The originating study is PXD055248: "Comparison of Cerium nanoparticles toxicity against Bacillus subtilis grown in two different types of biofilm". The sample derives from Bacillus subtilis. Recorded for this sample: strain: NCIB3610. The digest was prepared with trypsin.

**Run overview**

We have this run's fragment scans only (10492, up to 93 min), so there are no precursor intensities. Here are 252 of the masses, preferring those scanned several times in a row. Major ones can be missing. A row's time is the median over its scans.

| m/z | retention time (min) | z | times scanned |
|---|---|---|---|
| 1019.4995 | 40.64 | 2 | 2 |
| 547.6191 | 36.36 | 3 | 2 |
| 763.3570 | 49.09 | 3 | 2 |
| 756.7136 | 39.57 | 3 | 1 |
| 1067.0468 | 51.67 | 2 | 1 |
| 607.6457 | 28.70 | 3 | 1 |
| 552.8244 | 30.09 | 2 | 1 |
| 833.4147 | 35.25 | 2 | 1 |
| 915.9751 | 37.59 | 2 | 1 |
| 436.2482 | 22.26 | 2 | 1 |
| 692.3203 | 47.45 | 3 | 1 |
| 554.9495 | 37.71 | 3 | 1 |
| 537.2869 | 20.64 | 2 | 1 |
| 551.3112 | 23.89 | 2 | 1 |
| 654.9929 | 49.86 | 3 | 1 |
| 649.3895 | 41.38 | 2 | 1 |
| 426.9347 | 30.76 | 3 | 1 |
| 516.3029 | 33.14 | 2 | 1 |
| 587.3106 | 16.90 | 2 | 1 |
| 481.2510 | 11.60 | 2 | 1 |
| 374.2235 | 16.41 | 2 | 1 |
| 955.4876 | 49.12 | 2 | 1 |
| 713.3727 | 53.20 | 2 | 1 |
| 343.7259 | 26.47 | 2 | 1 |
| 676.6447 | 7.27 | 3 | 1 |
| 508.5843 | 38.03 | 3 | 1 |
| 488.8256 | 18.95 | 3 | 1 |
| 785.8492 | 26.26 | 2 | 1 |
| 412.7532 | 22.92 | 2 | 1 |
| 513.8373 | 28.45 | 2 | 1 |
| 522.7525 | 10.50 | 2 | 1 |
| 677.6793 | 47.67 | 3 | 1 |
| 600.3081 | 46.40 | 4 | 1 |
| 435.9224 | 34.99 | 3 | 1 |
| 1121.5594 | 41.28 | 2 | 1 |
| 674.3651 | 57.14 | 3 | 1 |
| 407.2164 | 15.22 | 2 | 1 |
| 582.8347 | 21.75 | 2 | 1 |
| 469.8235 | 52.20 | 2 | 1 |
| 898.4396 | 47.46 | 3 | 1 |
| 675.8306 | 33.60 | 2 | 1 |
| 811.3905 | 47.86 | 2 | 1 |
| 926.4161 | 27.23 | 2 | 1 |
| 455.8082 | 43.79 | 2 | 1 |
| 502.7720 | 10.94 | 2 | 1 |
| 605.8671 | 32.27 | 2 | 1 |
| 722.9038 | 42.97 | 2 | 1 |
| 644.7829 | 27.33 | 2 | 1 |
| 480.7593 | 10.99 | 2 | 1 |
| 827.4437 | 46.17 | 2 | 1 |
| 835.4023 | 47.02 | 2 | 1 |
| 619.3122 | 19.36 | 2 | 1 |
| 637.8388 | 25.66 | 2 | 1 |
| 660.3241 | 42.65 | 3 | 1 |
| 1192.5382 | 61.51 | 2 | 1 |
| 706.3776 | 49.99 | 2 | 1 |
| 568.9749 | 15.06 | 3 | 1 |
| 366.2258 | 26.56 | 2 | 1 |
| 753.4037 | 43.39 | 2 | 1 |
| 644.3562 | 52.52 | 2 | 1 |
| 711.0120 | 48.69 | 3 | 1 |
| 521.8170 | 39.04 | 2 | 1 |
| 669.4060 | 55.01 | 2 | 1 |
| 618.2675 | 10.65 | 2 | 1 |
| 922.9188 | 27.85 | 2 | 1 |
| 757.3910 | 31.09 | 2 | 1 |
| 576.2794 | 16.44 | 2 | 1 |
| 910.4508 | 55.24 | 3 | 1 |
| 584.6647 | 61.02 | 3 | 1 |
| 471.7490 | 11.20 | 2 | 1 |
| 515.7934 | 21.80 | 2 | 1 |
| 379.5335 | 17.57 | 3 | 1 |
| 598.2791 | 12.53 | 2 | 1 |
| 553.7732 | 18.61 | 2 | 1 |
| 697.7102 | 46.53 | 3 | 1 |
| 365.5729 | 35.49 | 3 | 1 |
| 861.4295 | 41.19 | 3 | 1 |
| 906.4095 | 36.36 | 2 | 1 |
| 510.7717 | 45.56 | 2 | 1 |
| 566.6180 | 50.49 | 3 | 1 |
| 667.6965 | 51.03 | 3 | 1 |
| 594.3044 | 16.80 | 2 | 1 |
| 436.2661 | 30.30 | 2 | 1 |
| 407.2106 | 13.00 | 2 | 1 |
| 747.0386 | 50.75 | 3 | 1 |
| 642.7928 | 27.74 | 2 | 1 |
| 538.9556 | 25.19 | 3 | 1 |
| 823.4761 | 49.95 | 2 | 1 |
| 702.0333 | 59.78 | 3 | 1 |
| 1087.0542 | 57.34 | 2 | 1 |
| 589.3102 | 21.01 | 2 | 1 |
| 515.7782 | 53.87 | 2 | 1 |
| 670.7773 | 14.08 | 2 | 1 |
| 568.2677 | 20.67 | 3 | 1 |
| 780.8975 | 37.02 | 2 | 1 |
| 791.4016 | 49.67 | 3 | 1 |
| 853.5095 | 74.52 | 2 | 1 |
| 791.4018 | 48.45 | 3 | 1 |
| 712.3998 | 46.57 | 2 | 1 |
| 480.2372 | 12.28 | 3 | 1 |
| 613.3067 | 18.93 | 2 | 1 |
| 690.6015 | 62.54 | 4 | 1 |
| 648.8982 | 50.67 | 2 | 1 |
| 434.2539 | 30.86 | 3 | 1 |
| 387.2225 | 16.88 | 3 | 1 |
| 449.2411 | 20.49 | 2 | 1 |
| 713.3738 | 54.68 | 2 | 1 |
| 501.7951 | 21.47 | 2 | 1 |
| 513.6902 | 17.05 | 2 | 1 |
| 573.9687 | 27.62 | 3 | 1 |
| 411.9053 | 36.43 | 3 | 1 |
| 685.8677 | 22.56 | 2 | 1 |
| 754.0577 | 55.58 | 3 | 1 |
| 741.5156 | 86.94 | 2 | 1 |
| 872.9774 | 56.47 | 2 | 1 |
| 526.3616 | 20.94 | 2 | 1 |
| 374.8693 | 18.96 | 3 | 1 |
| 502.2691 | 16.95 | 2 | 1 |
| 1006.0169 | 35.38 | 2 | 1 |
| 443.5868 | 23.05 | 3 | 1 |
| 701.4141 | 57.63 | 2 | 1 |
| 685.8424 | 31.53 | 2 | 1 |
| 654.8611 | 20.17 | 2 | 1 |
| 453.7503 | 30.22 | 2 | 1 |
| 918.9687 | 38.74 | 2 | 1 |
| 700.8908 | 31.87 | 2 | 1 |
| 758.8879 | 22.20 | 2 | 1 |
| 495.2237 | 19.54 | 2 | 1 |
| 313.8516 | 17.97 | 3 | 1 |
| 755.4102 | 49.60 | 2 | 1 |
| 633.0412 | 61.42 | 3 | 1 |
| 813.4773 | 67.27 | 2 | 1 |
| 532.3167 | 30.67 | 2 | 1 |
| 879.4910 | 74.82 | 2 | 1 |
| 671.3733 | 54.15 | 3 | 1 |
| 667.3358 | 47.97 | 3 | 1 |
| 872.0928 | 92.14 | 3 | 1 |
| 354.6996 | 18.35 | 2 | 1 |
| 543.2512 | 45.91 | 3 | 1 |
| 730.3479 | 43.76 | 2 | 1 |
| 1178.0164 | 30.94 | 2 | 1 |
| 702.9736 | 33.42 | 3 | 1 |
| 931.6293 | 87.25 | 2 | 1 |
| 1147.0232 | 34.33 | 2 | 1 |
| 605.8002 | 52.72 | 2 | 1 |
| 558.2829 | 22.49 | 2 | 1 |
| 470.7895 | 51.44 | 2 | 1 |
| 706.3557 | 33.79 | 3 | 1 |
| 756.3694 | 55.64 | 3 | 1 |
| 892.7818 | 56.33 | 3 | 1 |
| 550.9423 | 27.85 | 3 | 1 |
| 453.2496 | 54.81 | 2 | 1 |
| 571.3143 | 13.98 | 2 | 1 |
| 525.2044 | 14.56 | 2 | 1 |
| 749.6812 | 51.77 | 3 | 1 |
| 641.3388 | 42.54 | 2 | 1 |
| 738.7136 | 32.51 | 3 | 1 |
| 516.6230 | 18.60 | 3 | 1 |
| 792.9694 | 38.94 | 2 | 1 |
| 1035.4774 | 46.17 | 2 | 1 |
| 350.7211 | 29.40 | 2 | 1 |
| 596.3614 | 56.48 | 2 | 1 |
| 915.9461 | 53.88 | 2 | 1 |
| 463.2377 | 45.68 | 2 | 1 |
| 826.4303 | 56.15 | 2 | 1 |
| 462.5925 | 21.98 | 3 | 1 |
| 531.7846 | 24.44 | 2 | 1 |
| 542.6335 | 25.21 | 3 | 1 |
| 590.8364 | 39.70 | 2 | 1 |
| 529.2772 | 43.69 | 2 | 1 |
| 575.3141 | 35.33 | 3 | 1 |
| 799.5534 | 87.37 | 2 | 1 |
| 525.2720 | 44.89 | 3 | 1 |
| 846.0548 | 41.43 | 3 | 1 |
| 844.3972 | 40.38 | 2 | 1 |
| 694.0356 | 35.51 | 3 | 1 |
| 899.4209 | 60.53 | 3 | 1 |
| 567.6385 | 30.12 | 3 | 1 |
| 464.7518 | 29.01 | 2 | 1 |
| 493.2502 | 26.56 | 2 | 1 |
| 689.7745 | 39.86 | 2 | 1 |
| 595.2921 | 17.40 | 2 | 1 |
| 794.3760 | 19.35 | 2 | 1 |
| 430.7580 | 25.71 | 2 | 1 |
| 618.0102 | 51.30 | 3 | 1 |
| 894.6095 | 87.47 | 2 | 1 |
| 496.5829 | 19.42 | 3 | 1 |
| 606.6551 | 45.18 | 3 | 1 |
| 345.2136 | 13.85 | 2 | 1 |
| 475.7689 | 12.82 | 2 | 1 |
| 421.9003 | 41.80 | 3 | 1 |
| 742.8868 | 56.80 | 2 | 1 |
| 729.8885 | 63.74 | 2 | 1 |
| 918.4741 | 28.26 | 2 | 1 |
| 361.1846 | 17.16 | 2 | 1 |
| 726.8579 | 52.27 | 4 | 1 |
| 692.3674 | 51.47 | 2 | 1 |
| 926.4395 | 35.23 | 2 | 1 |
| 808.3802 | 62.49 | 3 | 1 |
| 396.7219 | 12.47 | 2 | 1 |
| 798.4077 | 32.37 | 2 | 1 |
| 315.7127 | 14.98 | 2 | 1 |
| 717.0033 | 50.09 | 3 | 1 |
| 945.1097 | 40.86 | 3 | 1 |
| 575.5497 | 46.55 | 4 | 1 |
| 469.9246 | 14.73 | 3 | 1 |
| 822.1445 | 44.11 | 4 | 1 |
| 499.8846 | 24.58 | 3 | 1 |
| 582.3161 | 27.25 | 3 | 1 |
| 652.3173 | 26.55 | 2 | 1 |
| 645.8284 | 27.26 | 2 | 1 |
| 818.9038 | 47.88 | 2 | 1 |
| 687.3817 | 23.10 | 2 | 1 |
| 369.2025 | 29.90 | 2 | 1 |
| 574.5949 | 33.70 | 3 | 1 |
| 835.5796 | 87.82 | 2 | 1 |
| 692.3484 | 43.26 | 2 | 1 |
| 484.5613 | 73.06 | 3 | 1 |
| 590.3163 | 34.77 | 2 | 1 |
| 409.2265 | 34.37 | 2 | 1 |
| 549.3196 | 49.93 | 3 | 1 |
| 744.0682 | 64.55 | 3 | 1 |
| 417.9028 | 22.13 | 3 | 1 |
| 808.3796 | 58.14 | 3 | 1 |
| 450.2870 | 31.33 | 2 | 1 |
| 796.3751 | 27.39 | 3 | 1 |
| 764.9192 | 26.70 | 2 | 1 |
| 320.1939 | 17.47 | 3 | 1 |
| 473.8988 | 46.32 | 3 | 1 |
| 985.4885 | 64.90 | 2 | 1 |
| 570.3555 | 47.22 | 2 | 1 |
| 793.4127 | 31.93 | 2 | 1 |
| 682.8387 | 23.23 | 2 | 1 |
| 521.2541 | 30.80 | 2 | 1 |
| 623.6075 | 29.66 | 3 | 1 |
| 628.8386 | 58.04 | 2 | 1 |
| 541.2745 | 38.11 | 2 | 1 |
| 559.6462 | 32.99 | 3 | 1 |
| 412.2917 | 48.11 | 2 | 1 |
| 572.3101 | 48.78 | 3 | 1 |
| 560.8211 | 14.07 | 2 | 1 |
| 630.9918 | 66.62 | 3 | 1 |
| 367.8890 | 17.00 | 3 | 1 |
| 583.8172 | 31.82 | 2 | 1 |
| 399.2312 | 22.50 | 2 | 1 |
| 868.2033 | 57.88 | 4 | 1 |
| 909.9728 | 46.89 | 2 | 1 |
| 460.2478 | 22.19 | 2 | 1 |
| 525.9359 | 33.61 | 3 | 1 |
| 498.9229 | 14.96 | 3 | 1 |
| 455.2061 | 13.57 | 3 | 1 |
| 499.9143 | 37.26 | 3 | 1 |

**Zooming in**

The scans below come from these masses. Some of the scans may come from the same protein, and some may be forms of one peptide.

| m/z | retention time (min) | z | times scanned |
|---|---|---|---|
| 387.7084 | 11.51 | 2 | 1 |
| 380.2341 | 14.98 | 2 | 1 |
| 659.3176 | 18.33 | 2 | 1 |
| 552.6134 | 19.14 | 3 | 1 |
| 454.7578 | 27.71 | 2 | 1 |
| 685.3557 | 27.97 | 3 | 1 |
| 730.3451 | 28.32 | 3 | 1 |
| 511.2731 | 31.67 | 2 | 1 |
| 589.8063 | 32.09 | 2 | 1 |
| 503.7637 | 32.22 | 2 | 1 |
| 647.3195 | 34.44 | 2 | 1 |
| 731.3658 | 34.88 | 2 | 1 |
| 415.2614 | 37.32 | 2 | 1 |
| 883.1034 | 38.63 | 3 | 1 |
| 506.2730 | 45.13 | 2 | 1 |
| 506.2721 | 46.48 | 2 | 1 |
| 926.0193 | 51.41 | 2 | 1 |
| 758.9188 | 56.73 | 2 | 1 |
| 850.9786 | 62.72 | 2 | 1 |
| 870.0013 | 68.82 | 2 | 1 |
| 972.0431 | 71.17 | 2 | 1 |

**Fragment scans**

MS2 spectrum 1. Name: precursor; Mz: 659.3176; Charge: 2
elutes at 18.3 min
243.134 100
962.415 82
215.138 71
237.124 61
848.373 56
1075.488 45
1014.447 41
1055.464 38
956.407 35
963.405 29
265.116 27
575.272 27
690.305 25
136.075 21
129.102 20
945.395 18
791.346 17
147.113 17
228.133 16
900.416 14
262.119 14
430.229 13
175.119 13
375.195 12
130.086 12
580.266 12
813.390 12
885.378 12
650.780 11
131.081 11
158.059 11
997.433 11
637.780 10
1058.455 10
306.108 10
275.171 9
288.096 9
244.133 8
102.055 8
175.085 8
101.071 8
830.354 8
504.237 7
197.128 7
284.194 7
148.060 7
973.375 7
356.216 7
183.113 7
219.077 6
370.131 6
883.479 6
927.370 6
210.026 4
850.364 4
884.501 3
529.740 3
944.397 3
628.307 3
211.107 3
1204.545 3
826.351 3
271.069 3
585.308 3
Ions assigned: 102.055 (E immonium), 175.119 (y1+), 215.138 (a2+), 228.133 (internal-IN), 243.134 (b2+), 356.216 (b3+), 375.195 (y3+), 504.237 (y4+), 529.740 (y10-NH3++), 575.272 (y5+), 690.305 (y6+), 791.346 (y7+), 830.354 (y8-H2O+), 848.373 (y8+), 944.397 (y9-H2O+), 945.395 (y9-NH3+), 962.415 (y9+), 997.433 (b10-NH3+), 1058.455 (y10-NH3+), 1075.488 (y10+), 1204.545 (y11+)
Top candidate: LEINGTDAEAER (99%)
Protein: Electron transfer flavoprotein subunit beta (etfB, P94550)

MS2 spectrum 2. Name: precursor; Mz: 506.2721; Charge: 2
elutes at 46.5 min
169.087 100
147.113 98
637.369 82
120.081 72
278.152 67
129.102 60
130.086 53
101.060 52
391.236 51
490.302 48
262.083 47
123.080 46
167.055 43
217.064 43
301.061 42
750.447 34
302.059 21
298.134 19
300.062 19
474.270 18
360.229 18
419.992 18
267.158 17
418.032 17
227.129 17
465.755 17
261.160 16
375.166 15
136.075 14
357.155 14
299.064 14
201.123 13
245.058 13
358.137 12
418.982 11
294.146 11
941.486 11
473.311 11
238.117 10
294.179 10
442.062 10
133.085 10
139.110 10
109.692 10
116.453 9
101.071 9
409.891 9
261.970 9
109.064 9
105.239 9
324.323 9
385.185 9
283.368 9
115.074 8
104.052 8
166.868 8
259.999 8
Ions assigned: 104.052 (M immonium), 120.081 (F immonium), 129.102 (y1-H2O+), 130.086 (y1-NH3+), 147.113 (y1+), 245.058 (b2-NH3+), 261.160 (internal-LF), 262.083 (b2+), 278.152 (y2+), 357.155 (b3-H2O+), 358.137 (b3-NH3+), 375.166 (b3+), 391.236 (y3+), 473.311 (internal-LFVL), 474.270 (parent-CH4SO++), 490.302 (y4+), 637.369 (y5+), 750.447 (y6+)
Top candidate: M[Oxidation]NLFVLMK (99%)
Protein: Electron transfer flavoprotein subunit beta (etfB, P94550)

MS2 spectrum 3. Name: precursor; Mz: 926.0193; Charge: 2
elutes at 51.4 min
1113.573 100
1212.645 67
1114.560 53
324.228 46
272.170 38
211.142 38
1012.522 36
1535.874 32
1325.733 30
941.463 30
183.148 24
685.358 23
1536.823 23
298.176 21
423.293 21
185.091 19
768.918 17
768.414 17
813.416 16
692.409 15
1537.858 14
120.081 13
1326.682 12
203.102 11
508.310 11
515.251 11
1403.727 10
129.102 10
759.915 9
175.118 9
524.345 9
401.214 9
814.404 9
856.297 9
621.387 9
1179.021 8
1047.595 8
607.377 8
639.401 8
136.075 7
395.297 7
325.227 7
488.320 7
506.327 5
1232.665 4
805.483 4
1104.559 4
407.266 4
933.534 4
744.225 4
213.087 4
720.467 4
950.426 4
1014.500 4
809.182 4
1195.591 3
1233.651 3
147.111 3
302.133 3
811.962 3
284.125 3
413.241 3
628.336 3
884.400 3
Ions assigned: 175.118 (y1+), 183.148 (internal-LP-CO), 185.091 (b2-H2O+), 203.102 (b2+), 211.142 (internal-LP), 272.170 (y2+), 298.176 (b3-H2O+), 324.228 (internal-LPL), 401.214 (y3+), 413.241 (b4+), 423.293 (internal-PLLV), 508.310 (b5-H2O+), 515.251 (y4+), 524.345 (internal-PLLVT), 621.387 (b6-H2O+), 628.336 (y5+), 639.401 (b6+), 685.358 (y6+), 720.467 (b7-H2O+), 759.915 (y14-NH3++), 768.414 (y14++), 768.918 (y14++ M+1), 813.416 (y7+), 941.463 (y8+), 1012.522 (y9+), 1113.573 (y10+), 1195.591 (y11-NH3+), 1212.645 (y11+), 1325.733 (y12+), 1535.874 (y14+)
Top candidate: TTLPLLVTAQQGLNEPR (99%)
Protein: Electron transfer flavoprotein subunit beta (etfB, P94550)

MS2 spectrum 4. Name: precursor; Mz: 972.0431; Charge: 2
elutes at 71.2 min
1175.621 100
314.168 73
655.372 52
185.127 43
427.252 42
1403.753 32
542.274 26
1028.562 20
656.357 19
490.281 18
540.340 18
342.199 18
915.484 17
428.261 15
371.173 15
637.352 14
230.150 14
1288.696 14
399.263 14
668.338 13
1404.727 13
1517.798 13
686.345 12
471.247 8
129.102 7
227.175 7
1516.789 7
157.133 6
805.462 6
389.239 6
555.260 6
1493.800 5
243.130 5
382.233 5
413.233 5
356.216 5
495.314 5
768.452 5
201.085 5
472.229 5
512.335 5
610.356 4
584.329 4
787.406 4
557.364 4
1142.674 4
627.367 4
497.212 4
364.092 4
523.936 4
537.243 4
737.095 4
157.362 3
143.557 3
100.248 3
Ions assigned: 157.133 (a2+), 185.127 (b2+), 201.085 (internal-AE), 227.175 (internal-LL), 230.150 (internal-TK), 243.130 (y2-H2O+), 314.168 (b3+), 342.199 (internal-LLD), 356.216 (internal-ELL), 371.173 (internal-IPC[Carbamidomethyl]), 389.239 (y3+), 427.252 (b4+), 490.281 (y4+), 540.340 (b5+), 627.367 (a6+), 637.352 (b6-H2O+), 655.372 (b6+), 686.345 (internal-PC[Carbamidomethyl]ITTI), 768.452 (b7+), 805.462 (y7+), 915.484 (y16++), 1175.621 (y10+), 1288.696 (y11+), 1403.753 (y12+), 1516.789 (y13+)
Top candidate: LAELLDIPC[Carbamidomethyl]ITTITKLE (99%)
Protein: Electron transfer flavoprotein subunit beta (etfB, P94550)

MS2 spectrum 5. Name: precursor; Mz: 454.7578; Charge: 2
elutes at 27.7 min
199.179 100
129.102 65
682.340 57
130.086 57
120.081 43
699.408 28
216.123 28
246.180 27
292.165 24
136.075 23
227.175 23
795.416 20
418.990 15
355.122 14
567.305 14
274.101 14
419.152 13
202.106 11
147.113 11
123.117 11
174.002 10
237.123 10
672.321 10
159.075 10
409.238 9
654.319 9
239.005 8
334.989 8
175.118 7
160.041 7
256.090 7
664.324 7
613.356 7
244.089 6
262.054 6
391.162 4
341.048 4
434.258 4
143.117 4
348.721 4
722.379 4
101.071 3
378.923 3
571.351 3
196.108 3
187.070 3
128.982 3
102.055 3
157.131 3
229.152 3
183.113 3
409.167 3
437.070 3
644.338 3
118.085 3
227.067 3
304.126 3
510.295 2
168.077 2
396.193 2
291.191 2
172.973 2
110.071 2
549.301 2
Ions assigned: 118.085 (y1+), 136.075 (Y immonium), 199.179 (a2+), 227.175 (b2+), 229.152 (y2-NH3+), 246.180 (y2+), 256.090 (internal-DGT-H2O), 274.101 (internal-DGT), 409.238 (y3+), 510.295 (y4+), 549.301 (y5-H2O+), 567.305 (y5+), 664.324 (y6-H2O+), 682.340 (y6+), 795.416 (y7+)
Top candidate: LLDGTYKV (99%)
Protein: Flagellin (hag, P02968)

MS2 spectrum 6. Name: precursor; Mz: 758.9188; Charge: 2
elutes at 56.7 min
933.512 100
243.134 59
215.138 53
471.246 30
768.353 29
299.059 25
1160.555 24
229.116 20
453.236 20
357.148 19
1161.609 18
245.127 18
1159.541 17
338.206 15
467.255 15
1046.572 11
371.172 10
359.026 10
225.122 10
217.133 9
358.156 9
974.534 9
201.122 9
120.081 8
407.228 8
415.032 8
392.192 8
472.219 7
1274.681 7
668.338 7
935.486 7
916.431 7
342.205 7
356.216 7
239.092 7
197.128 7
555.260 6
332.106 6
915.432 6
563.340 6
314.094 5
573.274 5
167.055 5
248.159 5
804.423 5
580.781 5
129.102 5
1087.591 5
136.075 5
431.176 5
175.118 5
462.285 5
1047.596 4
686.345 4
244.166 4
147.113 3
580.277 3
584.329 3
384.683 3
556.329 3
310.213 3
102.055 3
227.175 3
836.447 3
Ions assigned: 102.055 (a1+), 129.102 (y1-H2O+), 147.113 (y1+), 201.122 (internal-LD-CO), 215.138 (a2+), 225.122 (b2-H2O+), 227.175 (internal-LL), 229.116 (internal-LD), 243.134 (b2+), 248.159 (y2+), 338.206 (b3-H2O+), 356.216 (b3+), 371.172 (internal-IPC[Carbamidomethyl]), 453.236 (b4-H2O+), 462.285 (y4+), 467.255 (y8++), 471.246 (b4+), 472.219 (internal-PC[Carbamidomethyl]IT), 556.329 (a5+), 563.340 (y5+), 584.329 (b5+), 836.447 (y7+), 933.512 (y8+), 1046.572 (y9+), 1161.609 (y10+), 1274.681 (y11+)
Top candidate: ELLDIPC[Carbamidomethyl]ITTITK (99%)
Protein: Electron transfer flavoprotein subunit beta (etfB, P94550)

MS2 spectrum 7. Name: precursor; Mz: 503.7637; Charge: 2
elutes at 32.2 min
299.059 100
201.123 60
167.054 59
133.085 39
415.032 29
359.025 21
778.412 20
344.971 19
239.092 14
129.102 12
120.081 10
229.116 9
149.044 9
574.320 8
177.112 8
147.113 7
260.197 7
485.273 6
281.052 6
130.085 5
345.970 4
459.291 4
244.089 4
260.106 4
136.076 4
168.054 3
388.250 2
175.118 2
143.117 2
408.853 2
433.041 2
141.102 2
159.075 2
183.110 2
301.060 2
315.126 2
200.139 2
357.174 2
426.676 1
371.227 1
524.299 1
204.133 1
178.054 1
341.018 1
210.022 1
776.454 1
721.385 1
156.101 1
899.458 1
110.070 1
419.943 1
Ions assigned: 120.081 (F immonium), 129.102 (y1-H2O+), 130.085 (y1-NH3+), 147.113 (y1+), 201.123 (a2+), 229.116 (b2+), 260.197 (y2+), 371.227 (y3-NH3+), 388.250 (y3+), 459.291 (y4+), 574.320 (y5+), 721.385 (y6+), 778.412 (y7+)
Top candidate: DIGFDAQLK (99%)
Protein: Flagellin (hag, P02968)

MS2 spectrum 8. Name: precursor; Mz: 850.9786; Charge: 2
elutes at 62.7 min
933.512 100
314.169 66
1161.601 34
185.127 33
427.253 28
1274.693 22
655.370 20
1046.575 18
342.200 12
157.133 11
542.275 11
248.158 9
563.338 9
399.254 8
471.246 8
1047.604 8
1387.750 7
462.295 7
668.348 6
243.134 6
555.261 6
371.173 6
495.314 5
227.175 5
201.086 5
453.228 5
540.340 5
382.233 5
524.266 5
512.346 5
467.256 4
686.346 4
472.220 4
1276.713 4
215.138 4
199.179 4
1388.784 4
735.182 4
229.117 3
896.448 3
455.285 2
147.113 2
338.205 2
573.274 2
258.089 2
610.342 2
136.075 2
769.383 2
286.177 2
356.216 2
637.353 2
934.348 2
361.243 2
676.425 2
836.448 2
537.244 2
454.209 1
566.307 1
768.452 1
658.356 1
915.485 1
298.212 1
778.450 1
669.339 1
Relative to scan 6, the neutral mass is about 184.12 Da heavier. The peaks in common include scan 6's y4+, y5+, y7+, y8+, y8++, y9+, y10+ and y11+. Moved by the same mass: that scan's b2+ to 427.253 (b4+ here), b3+ to 540.340 (b5+ here), b4+ to 655.370 (b6+ here), b5+ to 768.452 (b7+ here).
Ions assigned: 147.113 (y1+), 157.133 (a2+), 185.127 (b2+), 199.179 (internal-LL-CO), 201.086 (internal-AE), 215.138 (internal-IT), 227.175 (internal-LL), 229.117 (internal-LD), 243.134 (internal-EL), 248.158 (y2+), 258.089 (internal-PC[Carbamidomethyl]), 286.177 (a3+), 314.169 (b3+), 338.205 (internal-ELL-H2O), 342.200 (internal-LLD), 356.216 (internal-ELL), 361.243 (y3+), 371.173 (internal-IPC[Carbamidomethyl]), 427.253 (b4+), 455.285 (internal-LLDI), 462.295 (y4+), 467.256 (y8++), 471.246 (internal-ELLD), 472.220 (internal-PC[Carbamidomethyl]IT), 540.340 (b5+), 563.338 (y5+), 637.353 (b6-H2O+), 655.370 (b6+), 676.425 (y6+), 768.452 (b7+), 836.448 (y7+), 915.485 (y8-H2O+), 933.512 (y8+), 1046.575 (y9+), 1161.601 (y10+), 1274.693 (y11+)
Top candidate: LAELLDIPC[Carbamidomethyl]ITTITK (99%)
Protein: Electron transfer flavoprotein subunit beta (etfB, P94550)

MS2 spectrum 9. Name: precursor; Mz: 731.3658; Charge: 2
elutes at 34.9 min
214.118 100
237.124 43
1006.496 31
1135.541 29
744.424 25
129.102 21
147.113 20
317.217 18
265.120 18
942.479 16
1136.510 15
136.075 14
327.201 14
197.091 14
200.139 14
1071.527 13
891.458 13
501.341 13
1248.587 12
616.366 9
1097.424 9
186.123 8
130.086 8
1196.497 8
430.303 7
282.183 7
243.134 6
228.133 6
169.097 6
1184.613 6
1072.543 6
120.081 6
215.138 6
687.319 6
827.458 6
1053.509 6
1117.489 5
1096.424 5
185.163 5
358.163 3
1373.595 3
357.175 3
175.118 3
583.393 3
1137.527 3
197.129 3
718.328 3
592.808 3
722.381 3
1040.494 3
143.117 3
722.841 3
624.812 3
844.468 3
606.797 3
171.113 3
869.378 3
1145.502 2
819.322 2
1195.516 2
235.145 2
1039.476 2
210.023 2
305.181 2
Ions assigned: 129.102 (y1-H2O+), 130.086 (y1-NH3+), 143.117 (internal-LG-CO), 147.113 (y1+), 171.113 (internal-LG), 186.123 (a2+), 197.091 (b2-NH3+), 200.139 (internal-NI-CO), 214.118 (b2+), 215.138 (internal-IE-CO), 228.133 (internal-NI), 243.134 (internal-IE), 317.217 (y3+), 327.201 (b3+), 357.175 (internal-NIE), 358.163 (internal-IED), 430.303 (y4+), 501.341 (y5+), 592.808 (y12-CH4SO++), 616.366 (y6+), 624.812 (y12++), 722.841 (parent-NH3++), 744.424 (y8+), 827.458 (y9-CH4SO+), 891.458 (y9+), 1006.496 (y10+), 1071.527 (y11-CH4SO+), 1135.541 (y11+), 1145.502 (b11+), 1184.613 (y12-CH4SO+)
Top candidate: VNIEDM[Oxidation]GADALGIK (99%)
Protein: Flagellin (hag, P02968)

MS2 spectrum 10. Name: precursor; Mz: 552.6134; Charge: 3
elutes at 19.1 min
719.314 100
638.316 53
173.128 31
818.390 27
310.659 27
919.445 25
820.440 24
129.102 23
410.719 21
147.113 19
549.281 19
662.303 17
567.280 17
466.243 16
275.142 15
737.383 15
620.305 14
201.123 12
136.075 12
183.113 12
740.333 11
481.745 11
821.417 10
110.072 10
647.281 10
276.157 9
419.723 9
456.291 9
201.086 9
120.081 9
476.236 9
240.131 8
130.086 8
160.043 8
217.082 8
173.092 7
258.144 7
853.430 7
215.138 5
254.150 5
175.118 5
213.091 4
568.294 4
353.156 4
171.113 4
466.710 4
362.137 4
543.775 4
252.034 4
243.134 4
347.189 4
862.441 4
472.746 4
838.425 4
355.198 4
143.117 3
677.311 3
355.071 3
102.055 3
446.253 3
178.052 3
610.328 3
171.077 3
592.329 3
Ions assigned: 102.055 (E immonium), 110.072 (H immonium), 129.102 (y1-H2O+), 130.086 (y1-NH3+), 143.117 (internal-AV-CO), 147.113 (y1+), 171.113 (internal-AV), 173.092 (internal-TA), 173.128 (internal-VT-CO), 183.113 (internal-VT-H2O), 201.086 (internal-EA), 201.123 (internal-VT), 215.138 (internal-TI), 258.144 (y2-H2O+), 275.142 (b6-H2O++), 276.157 (y2+), 310.659 (b7-H2O++), 347.189 (y3+), 353.156 (b4+), 410.719 (b9-H2O++), 419.723 (b9++), 466.243 (b5+), 476.236 (y4+), 549.281 (b6-H2O+), 567.280 (b6+), 610.328 (a7+), 620.305 (b7-H2O+), 638.316 (b7+), 662.303 (y6+), 719.314 (y7+), 737.383 (b8+), 818.390 (y8+), 820.440 (b9-H2O+), 919.445 (y9+)
Top candidate: HGGTITAVTVGGEEAEK (99%)
Protein: Electron transfer flavoprotein subunit beta (etfB, P94550)

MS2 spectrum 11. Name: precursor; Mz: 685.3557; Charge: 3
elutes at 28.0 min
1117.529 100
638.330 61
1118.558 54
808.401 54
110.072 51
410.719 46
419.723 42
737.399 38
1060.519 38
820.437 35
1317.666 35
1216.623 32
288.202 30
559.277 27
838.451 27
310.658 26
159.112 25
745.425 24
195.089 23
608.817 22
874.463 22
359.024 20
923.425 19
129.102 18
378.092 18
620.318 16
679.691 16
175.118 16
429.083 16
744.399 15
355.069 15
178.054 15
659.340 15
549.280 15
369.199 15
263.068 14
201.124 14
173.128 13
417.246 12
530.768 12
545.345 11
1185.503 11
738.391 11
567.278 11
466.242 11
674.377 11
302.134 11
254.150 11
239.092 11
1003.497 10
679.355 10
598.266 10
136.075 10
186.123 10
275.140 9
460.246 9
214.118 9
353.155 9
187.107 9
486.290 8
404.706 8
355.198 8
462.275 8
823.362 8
Relative to scan 10, the neutral mass is about 398.23 Da heavier. Shared peaks include that scan's b4+, b5+, b6+, b7+, b8+ and b9++. Moved by the same mass: scan 10's y1+ to 545.345 (y4+ here), y2+ to 674.377 (y5+ here), y3+ to 745.425 (y6+ here), y4+ to 874.463 (y7+ here), y6+ to 1060.519 (y9+ here).
Ions assigned: 110.072 (H immonium), 173.128 (internal-VT-CO), 175.118 (y1+), 195.089 (b2+), 201.124 (internal-VT), 214.118 (internal-VGG), 275.140 (b6-H2O++), 288.202 (y2+), 310.658 (b7-H2O++), 353.155 (b4+), 369.199 (b8++), 410.719 (b9-H2O++), 417.246 (y3+), 419.723 (b9++), 460.246 (b10-H2O++), 466.242 (b5+), 530.768 (y9++), 545.345 (y4+), 549.280 (b6-H2O+), 559.277 (y10++), 567.278 (b6+), 608.817 (y11++), 620.318 (b7-H2O+), 638.330 (b7+), 659.340 (y12++), 674.377 (y5+), 679.355 (parent-H2O+++), 679.691 (parent-NH3+++), 737.399 (b8+), 744.399 (y14++), 745.425 (y6+), 820.437 (b9-H2O+), 838.451 (b9+), 874.463 (y7+), 1003.497 (y8+), 1060.519 (y9+), 1117.529 (y10+), 1216.623 (y11+), 1317.666 (y12+)
Top candidate: HGGTITAVTVGGEEAEKELR (99%)
Protein: Electron transfer flavoprotein subunit beta (etfB, P94550)
Probable co-eluting peptide: SVDM[Oxidation]DPIFM[Oxidation]ER (2+, m/z 686.30): 187.107 (b2+), 302.134 (b3+), 598.266 (y4+), 808.401 (y6+), 923.425 (y7+)

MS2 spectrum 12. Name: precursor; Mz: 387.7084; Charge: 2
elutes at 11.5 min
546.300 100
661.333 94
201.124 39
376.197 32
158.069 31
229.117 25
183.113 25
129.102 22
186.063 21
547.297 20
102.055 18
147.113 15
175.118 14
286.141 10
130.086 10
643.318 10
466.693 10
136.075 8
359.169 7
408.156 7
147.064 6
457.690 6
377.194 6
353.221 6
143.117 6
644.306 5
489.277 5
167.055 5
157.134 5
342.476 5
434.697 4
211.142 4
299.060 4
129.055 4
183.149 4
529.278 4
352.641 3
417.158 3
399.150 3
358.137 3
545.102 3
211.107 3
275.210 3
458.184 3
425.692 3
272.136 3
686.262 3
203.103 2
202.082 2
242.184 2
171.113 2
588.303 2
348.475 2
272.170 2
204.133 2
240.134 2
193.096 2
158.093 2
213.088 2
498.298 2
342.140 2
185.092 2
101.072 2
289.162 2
Ions assigned: 143.117 (internal-GI-CO), 158.093 (y1-NH3+), 171.113 (internal-GI), 175.118 (y1+), 201.124 (a2+), 202.082 (internal-SN), 211.107 (b2-H2O+), 229.117 (b2+), 272.136 (y2-NH3+), 286.141 (b3+), 289.162 (y2+), 359.169 (y3-NH3+), 376.197 (y3+), 489.277 (y4+), 529.278 (y5-NH3+), 546.300 (y5+), 643.318 (y6-H2O+), 644.306 (y6-NH3+), 661.333 (y6+)
Top candidate: IDGISNR (99%)
Protein: Flagellin (hag, P02968)

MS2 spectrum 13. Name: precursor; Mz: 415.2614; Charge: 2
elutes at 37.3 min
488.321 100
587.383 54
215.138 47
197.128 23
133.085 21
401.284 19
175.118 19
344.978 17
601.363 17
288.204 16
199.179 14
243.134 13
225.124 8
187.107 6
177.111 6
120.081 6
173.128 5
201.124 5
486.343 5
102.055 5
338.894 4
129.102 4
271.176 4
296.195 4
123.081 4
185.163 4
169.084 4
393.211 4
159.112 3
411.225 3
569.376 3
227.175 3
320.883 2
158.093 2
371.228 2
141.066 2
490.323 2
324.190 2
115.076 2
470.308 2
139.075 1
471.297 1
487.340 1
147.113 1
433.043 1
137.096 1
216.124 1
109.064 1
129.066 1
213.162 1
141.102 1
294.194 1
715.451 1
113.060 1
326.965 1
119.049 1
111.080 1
Ions assigned: 102.055 (a1+), 158.093 (y1-NH3+), 159.112 (internal-VS-CO), 173.128 (internal-SL-CO), 175.118 (y1+), 187.107 (internal-VS), 199.179 (internal-LL-CO), 201.124 (internal-SL), 215.138 (a2+), 225.124 (b2-H2O+), 227.175 (internal-LL), 243.134 (b2+), 271.176 (y2-NH3+), 288.204 (y2+), 294.194 (y5++), 324.190 (b3-H2O+), 401.284 (y3+), 411.225 (b4-H2O+), 470.308 (y4-H2O+), 471.297 (y4-NH3+), 488.321 (y4+), 569.376 (y5-H2O+), 587.383 (y5+)
Top candidate: ELVSLLR (99%)
Protein: Electron transfer flavoprotein subunit beta (etfB, P94550)

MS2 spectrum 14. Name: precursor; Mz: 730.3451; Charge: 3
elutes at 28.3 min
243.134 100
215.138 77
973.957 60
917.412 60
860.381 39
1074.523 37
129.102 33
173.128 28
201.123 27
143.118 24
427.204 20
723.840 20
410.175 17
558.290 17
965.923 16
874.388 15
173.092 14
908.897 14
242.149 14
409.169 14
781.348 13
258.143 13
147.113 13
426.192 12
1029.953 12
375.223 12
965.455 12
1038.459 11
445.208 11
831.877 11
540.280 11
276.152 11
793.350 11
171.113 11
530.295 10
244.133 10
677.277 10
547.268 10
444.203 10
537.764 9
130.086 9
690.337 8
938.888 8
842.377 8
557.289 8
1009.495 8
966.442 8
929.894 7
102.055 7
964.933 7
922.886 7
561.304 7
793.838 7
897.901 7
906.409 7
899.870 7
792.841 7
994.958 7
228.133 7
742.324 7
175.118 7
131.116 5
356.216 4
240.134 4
Ions assigned: 102.055 (E immonium), 129.102 (y1-H2O+), 130.086 (y1-NH3+), 147.113 (y1+), 215.138 (a2+), 228.133 (internal-IN), 243.134 (b2+), 258.143 (y2-H2O+), 276.152 (y2+), 356.216 (b3+), 375.223 (y3+), 547.268 (y5+), 723.840 (y13++), 781.348 (y14++), 831.877 (y15++), 860.381 (y16++), 908.897 (y17-NH3++), 917.412 (y17++), 964.933 (y18-H2O++), 965.455 (y18-NH3++), 973.957 (y18++), 1029.953 (y19-NH3++), 1038.459 (y19++)
Top candidate: LEINGTDAEAERDVEGDVEK (99%)
Protein: Electron transfer flavoprotein subunit beta (etfB, P94550)

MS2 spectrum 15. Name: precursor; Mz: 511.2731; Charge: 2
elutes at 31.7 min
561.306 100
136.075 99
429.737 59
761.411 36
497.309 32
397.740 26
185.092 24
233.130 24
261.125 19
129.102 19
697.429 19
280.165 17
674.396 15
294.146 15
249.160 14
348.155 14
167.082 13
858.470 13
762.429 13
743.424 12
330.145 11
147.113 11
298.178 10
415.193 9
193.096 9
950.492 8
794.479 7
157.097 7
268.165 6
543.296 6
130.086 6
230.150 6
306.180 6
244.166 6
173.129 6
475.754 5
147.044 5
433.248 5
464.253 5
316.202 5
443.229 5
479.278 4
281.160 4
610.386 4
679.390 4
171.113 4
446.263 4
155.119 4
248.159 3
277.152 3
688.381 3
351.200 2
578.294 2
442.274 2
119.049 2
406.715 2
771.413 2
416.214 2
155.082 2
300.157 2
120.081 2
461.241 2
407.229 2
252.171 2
Ions assigned: 129.102 (y1-H2O+), 130.086 (y1-NH3+), 136.075 (Y immonium), 147.113 (y1+), 155.082 (internal-PG), 157.097 (internal-PS-CO), 167.082 (internal-PS-H2O), 171.113 (internal-GI), 185.092 (internal-PS), 230.150 (y2-CH4SO+), 233.130 (a2+), 249.160 (y5-CH4SO++), 261.125 (b2+), 268.165 (internal-LPG), 280.165 (internal-PSL-H2O), 281.160 (y5++), 294.146 (y2+), 298.178 (internal-PSL), 330.145 (b3-H2O+), 348.155 (b3+), 397.740 (y8-CH4SO++), 407.229 (y3+), 429.737 (y8++), 443.229 (b4-H2O+), 461.241 (b4+), 464.253 (y4+), 497.309 (y5-CH4SO+), 561.306 (y5+), 674.396 (y6+), 697.429 (y7-CH4SO+), 743.424 (y7-H2O+), 761.411 (y7+), 794.479 (y8-CH4SO+), 858.470 (y8+)
Top candidate: YPSLPGIM[Oxidation]K (99%)
Protein: Electron transfer flavoprotein subunit beta (etfB, P94550)

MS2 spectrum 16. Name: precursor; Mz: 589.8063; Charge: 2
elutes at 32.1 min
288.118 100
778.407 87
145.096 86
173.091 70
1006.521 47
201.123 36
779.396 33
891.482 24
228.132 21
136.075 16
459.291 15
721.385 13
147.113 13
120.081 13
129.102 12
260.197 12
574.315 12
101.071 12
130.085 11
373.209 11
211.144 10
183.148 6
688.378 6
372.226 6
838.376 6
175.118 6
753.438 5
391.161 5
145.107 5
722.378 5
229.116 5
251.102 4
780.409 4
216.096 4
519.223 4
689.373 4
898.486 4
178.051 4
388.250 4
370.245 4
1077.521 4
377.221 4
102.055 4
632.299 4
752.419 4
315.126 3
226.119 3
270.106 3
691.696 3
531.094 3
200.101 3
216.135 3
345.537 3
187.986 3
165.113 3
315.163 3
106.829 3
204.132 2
Compared with scan 7, this peptide measures about 172.09 Da heavier. Recurring here: that scan's y1+, y2+, y3+, y4+, y5+, y6+ and y7+.
Ions assigned: 101.071 (Q immonium), 120.081 (F immonium), 129.102 (y1-H2O+), 130.085 (y1-NH3+), 145.096 (a2+), 147.113 (y1+), 173.091 (b2+), 200.101 (internal-AQ), 201.123 (internal-DI-CO), 229.116 (internal-DI), 260.197 (y2+), 270.106 (b3-H2O+), 288.118 (b3+), 315.126 (internal-DAQ), 370.245 (y3-H2O+), 388.250 (y3+), 391.161 (internal-GFDA), 459.291 (y4+), 574.315 (y5+), 721.385 (y6+), 778.407 (y7+), 891.482 (y8+), 1006.521 (y9+)
Top candidate: TADIGFDAQLK (99%)
Protein: Flagellin (hag, P02968)

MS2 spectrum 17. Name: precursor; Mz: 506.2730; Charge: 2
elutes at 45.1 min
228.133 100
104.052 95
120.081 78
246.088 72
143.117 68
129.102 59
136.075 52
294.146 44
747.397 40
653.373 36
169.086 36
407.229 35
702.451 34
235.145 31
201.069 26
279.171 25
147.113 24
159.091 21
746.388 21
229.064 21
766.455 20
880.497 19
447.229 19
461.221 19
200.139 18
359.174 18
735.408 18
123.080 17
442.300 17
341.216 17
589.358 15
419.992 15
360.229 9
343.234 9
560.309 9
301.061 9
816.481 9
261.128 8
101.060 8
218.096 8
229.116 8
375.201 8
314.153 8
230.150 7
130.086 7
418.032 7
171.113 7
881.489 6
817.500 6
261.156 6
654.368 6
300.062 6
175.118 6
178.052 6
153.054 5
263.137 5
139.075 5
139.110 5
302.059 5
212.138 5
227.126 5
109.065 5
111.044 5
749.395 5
Ions assigned: 104.052 (M immonium), 120.081 (F immonium), 129.102 (y1-H2O+), 130.086 (y1-NH3+), 147.113 (y1+), 218.096 (a2+), 229.064 (b2-NH3+), 230.150 (y2-CH4SO+), 246.088 (b2+), 294.146 (y2+), 343.234 (y3-CH4SO+), 359.174 (b3+), 360.229 (internal-LFV), 375.201 (internal-NLF), 407.229 (y3+), 442.300 (y4-CH4SO+), 653.373 (y5+), 702.451 (y6-CH4SO+), 766.455 (y6+), 880.497 (y7+)
Top candidate: MNLFVLM[Oxidation]K (99%)
Protein: Electron transfer flavoprotein subunit beta (etfB, P94550)

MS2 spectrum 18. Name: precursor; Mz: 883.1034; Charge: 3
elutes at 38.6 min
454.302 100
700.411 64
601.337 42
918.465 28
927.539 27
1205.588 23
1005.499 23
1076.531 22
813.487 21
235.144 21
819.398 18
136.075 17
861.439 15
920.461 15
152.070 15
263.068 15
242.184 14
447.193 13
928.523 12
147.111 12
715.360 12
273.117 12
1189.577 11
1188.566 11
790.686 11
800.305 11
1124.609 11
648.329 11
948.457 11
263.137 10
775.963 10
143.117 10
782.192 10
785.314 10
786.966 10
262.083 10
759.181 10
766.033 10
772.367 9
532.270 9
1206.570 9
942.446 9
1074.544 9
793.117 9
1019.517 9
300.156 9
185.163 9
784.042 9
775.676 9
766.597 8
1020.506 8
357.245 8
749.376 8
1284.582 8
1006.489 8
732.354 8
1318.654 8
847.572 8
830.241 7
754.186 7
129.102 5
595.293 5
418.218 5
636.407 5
Ions assigned: no assignments
Top candidate: none found

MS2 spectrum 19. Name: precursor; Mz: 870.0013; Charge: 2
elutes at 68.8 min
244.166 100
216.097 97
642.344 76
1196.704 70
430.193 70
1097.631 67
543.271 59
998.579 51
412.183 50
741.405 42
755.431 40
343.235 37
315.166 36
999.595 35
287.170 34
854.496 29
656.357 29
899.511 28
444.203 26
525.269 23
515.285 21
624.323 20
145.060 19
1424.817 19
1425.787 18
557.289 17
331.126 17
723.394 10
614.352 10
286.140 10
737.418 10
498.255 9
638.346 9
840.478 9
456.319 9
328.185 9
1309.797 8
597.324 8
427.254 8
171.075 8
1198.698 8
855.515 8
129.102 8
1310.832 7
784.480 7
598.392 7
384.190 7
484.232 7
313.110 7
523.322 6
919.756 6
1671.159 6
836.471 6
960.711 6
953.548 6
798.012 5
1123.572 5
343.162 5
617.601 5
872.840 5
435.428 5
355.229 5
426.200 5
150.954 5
Ions assigned: 129.102 (y1-H2O+), 145.060 (b2+), 216.097 (b3+), 244.166 (y2+), 286.140 (internal-AVD), 287.170 (a4+), 315.166 (b4+), 328.185 (internal-VDI), 343.162 (internal-GAVD), 343.235 (y3+), 355.229 (internal-VAAL), 412.183 (b5-H2O+), 427.254 (internal-VDIV), 430.193 (b5+), 456.319 (y4+), 525.269 (b6-H2O+), 543.271 (b6+), 598.392 (y6+), 624.323 (b7-H2O+), 642.344 (b7+), 723.394 (b8-H2O+), 741.405 (b8+), 784.480 (y8+), 840.478 (b9+), 899.511 (y9+), 998.579 (y10+), 1097.631 (y11+), 1123.572 (b12-H2O+), 1196.704 (y12+), 1309.797 (y13+), 1424.817 (y14+)
Top candidate: SGAVDIVVVDSVAALVPK (99%)
Protein: Protein RecA (recA, P16971)

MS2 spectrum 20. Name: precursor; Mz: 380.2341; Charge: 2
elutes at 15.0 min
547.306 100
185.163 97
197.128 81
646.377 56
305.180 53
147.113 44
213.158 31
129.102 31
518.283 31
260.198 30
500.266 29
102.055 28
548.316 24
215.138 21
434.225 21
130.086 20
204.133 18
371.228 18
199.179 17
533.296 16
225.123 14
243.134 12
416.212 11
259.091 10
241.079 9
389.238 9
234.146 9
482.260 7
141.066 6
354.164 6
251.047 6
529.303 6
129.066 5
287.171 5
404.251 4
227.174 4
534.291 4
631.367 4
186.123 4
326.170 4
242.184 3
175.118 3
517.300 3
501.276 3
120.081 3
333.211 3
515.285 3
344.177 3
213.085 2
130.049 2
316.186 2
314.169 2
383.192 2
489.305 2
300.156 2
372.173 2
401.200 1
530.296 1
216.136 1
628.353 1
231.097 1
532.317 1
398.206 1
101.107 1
Ions assigned: 101.107 (K immonium), 102.055 (E immonium), 129.102 (y1-H2O+), 130.086 (y1-NH3+), 147.113 (y1+), 185.163 (a2+), 186.123 (y2-H2O+), 204.133 (y2+), 213.085 (internal-ET-H2O), 213.158 (b2+), 215.138 (internal-IE-CO), 225.123 (internal-IE-H2O), 231.097 (internal-ET), 243.134 (internal-IE), 287.171 (y3-H2O+), 305.180 (y3+), 326.170 (internal-IET-H2O), 344.177 (internal-IET), 371.228 (parent-H2O++), 401.200 (internal-IETG), 416.212 (y4-H2O+), 434.225 (y4+), 547.306 (y5+), 646.377 (y6+)
Top candidate: IVIETGK (99%)
Protein: Electron transfer flavoprotein subunit beta (etfB, P94550)

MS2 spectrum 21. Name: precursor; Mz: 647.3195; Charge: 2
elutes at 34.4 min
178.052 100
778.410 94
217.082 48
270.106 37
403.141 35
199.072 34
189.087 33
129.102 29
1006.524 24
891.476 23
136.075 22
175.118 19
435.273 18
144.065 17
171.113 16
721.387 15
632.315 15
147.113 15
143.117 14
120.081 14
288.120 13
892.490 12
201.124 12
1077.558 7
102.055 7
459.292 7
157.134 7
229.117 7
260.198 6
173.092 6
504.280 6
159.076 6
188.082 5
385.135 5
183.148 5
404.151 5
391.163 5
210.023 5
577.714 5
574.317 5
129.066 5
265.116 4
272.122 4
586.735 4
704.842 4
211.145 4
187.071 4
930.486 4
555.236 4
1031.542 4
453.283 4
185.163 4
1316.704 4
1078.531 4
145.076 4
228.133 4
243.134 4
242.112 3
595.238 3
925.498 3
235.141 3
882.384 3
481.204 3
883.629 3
Relative to scan 16, the neutral mass is about 115.03 Da heavier. The peaks in common include that scan's y1+, y2+, y4+, y5+, y6+, y7+ and y9+. Moved by the same mass: that scan's b2+ to 288.120 (b3+ here), b3+ to 403.141 (b4+ here).
Ions assigned: 120.081 (F immonium), 129.102 (y1-H2O+), 143.117 (internal-IG-CO), 147.113 (y1+), 159.076 (internal-AD-CO), 171.113 (internal-IG), 173.092 (internal-TA), 187.071 (internal-AD), 189.087 (a2+), 199.072 (b2-H2O+), 201.124 (internal-DI-CO), 217.082 (b2+), 229.117 (internal-DI), 260.198 (y2+), 270.106 (b3-H2O+), 288.120 (b3+), 385.135 (b4-H2O+), 391.163 (internal-GFDA), 403.141 (b4+), 459.292 (y4+), 555.236 (b6-H2O+), 574.317 (y5+), 721.387 (y6+), 778.410 (y7+), 1006.524 (y9+), 1077.558 (y10+)
Top candidate: DTADIGFDAQLK (99%)
Protein: Flagellin (hag, P02968)

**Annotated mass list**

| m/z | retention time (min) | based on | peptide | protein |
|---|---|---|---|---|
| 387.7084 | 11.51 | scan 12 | IDGISNR | hag |
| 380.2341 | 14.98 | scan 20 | IVIETGK | etfB |
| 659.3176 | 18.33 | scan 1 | LEINGTDAEAER | etfB |
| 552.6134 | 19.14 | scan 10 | HGGTITAVTVGGEEAEK | etfB |
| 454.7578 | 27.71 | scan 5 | LLDGTYKV | hag |
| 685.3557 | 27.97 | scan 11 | HGGTITAVTVGGEEAEKELR | etfB |
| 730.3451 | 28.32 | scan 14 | LEINGTDAEAERDVEGDVEK | etfB |
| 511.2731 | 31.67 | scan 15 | YPSLPGIM[Oxidation]K | etfB |
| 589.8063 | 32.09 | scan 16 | TADIGFDAQLK | hag |
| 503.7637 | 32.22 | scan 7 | DIGFDAQLK | hag |
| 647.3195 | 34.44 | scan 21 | DTADIGFDAQLK | hag |
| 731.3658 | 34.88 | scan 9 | VNIEDM[Oxidation]GADALGIK | hag |
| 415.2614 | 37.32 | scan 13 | ELVSLLR | etfB |
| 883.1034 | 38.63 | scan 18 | unknown | - |
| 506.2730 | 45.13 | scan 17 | MNLFVLM[Oxidation]K | etfB |
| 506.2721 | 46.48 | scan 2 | M[Oxidation]NLFVLMK | etfB |
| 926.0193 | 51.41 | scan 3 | TTLPLLVTAQQGLNEPR | etfB |
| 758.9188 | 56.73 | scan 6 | ELLDIPC[Carbamidomethyl]ITTITK | etfB |
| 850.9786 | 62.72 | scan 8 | LAELLDIPC[Carbamidomethyl]ITTITK | etfB |
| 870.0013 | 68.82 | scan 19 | SGAVDIVVVDSVAALVPK | recA |
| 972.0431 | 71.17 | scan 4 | LAELLDIPC[Carbamidomethyl]ITTITKLE | etfB |

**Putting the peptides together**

- Scans 1, 2, 3, 4, 6, 8, 10, 11, 13, 14, 15, 17 and 20: 12 peptides of Electron transfer flavoprotein subunit beta (etfB, P94550). These scans cover residues 1-8, 17-23, 51-70, 131-165, 168-193 and 245-251 of its 257 residues.
- Scans 5, 7, 9, 12, 16 and 21: 6 peptides of Flagellin (hag, P02968). These scans cover residues 123-129, 137-144, 169-182 and 208-219 of its 304 residues.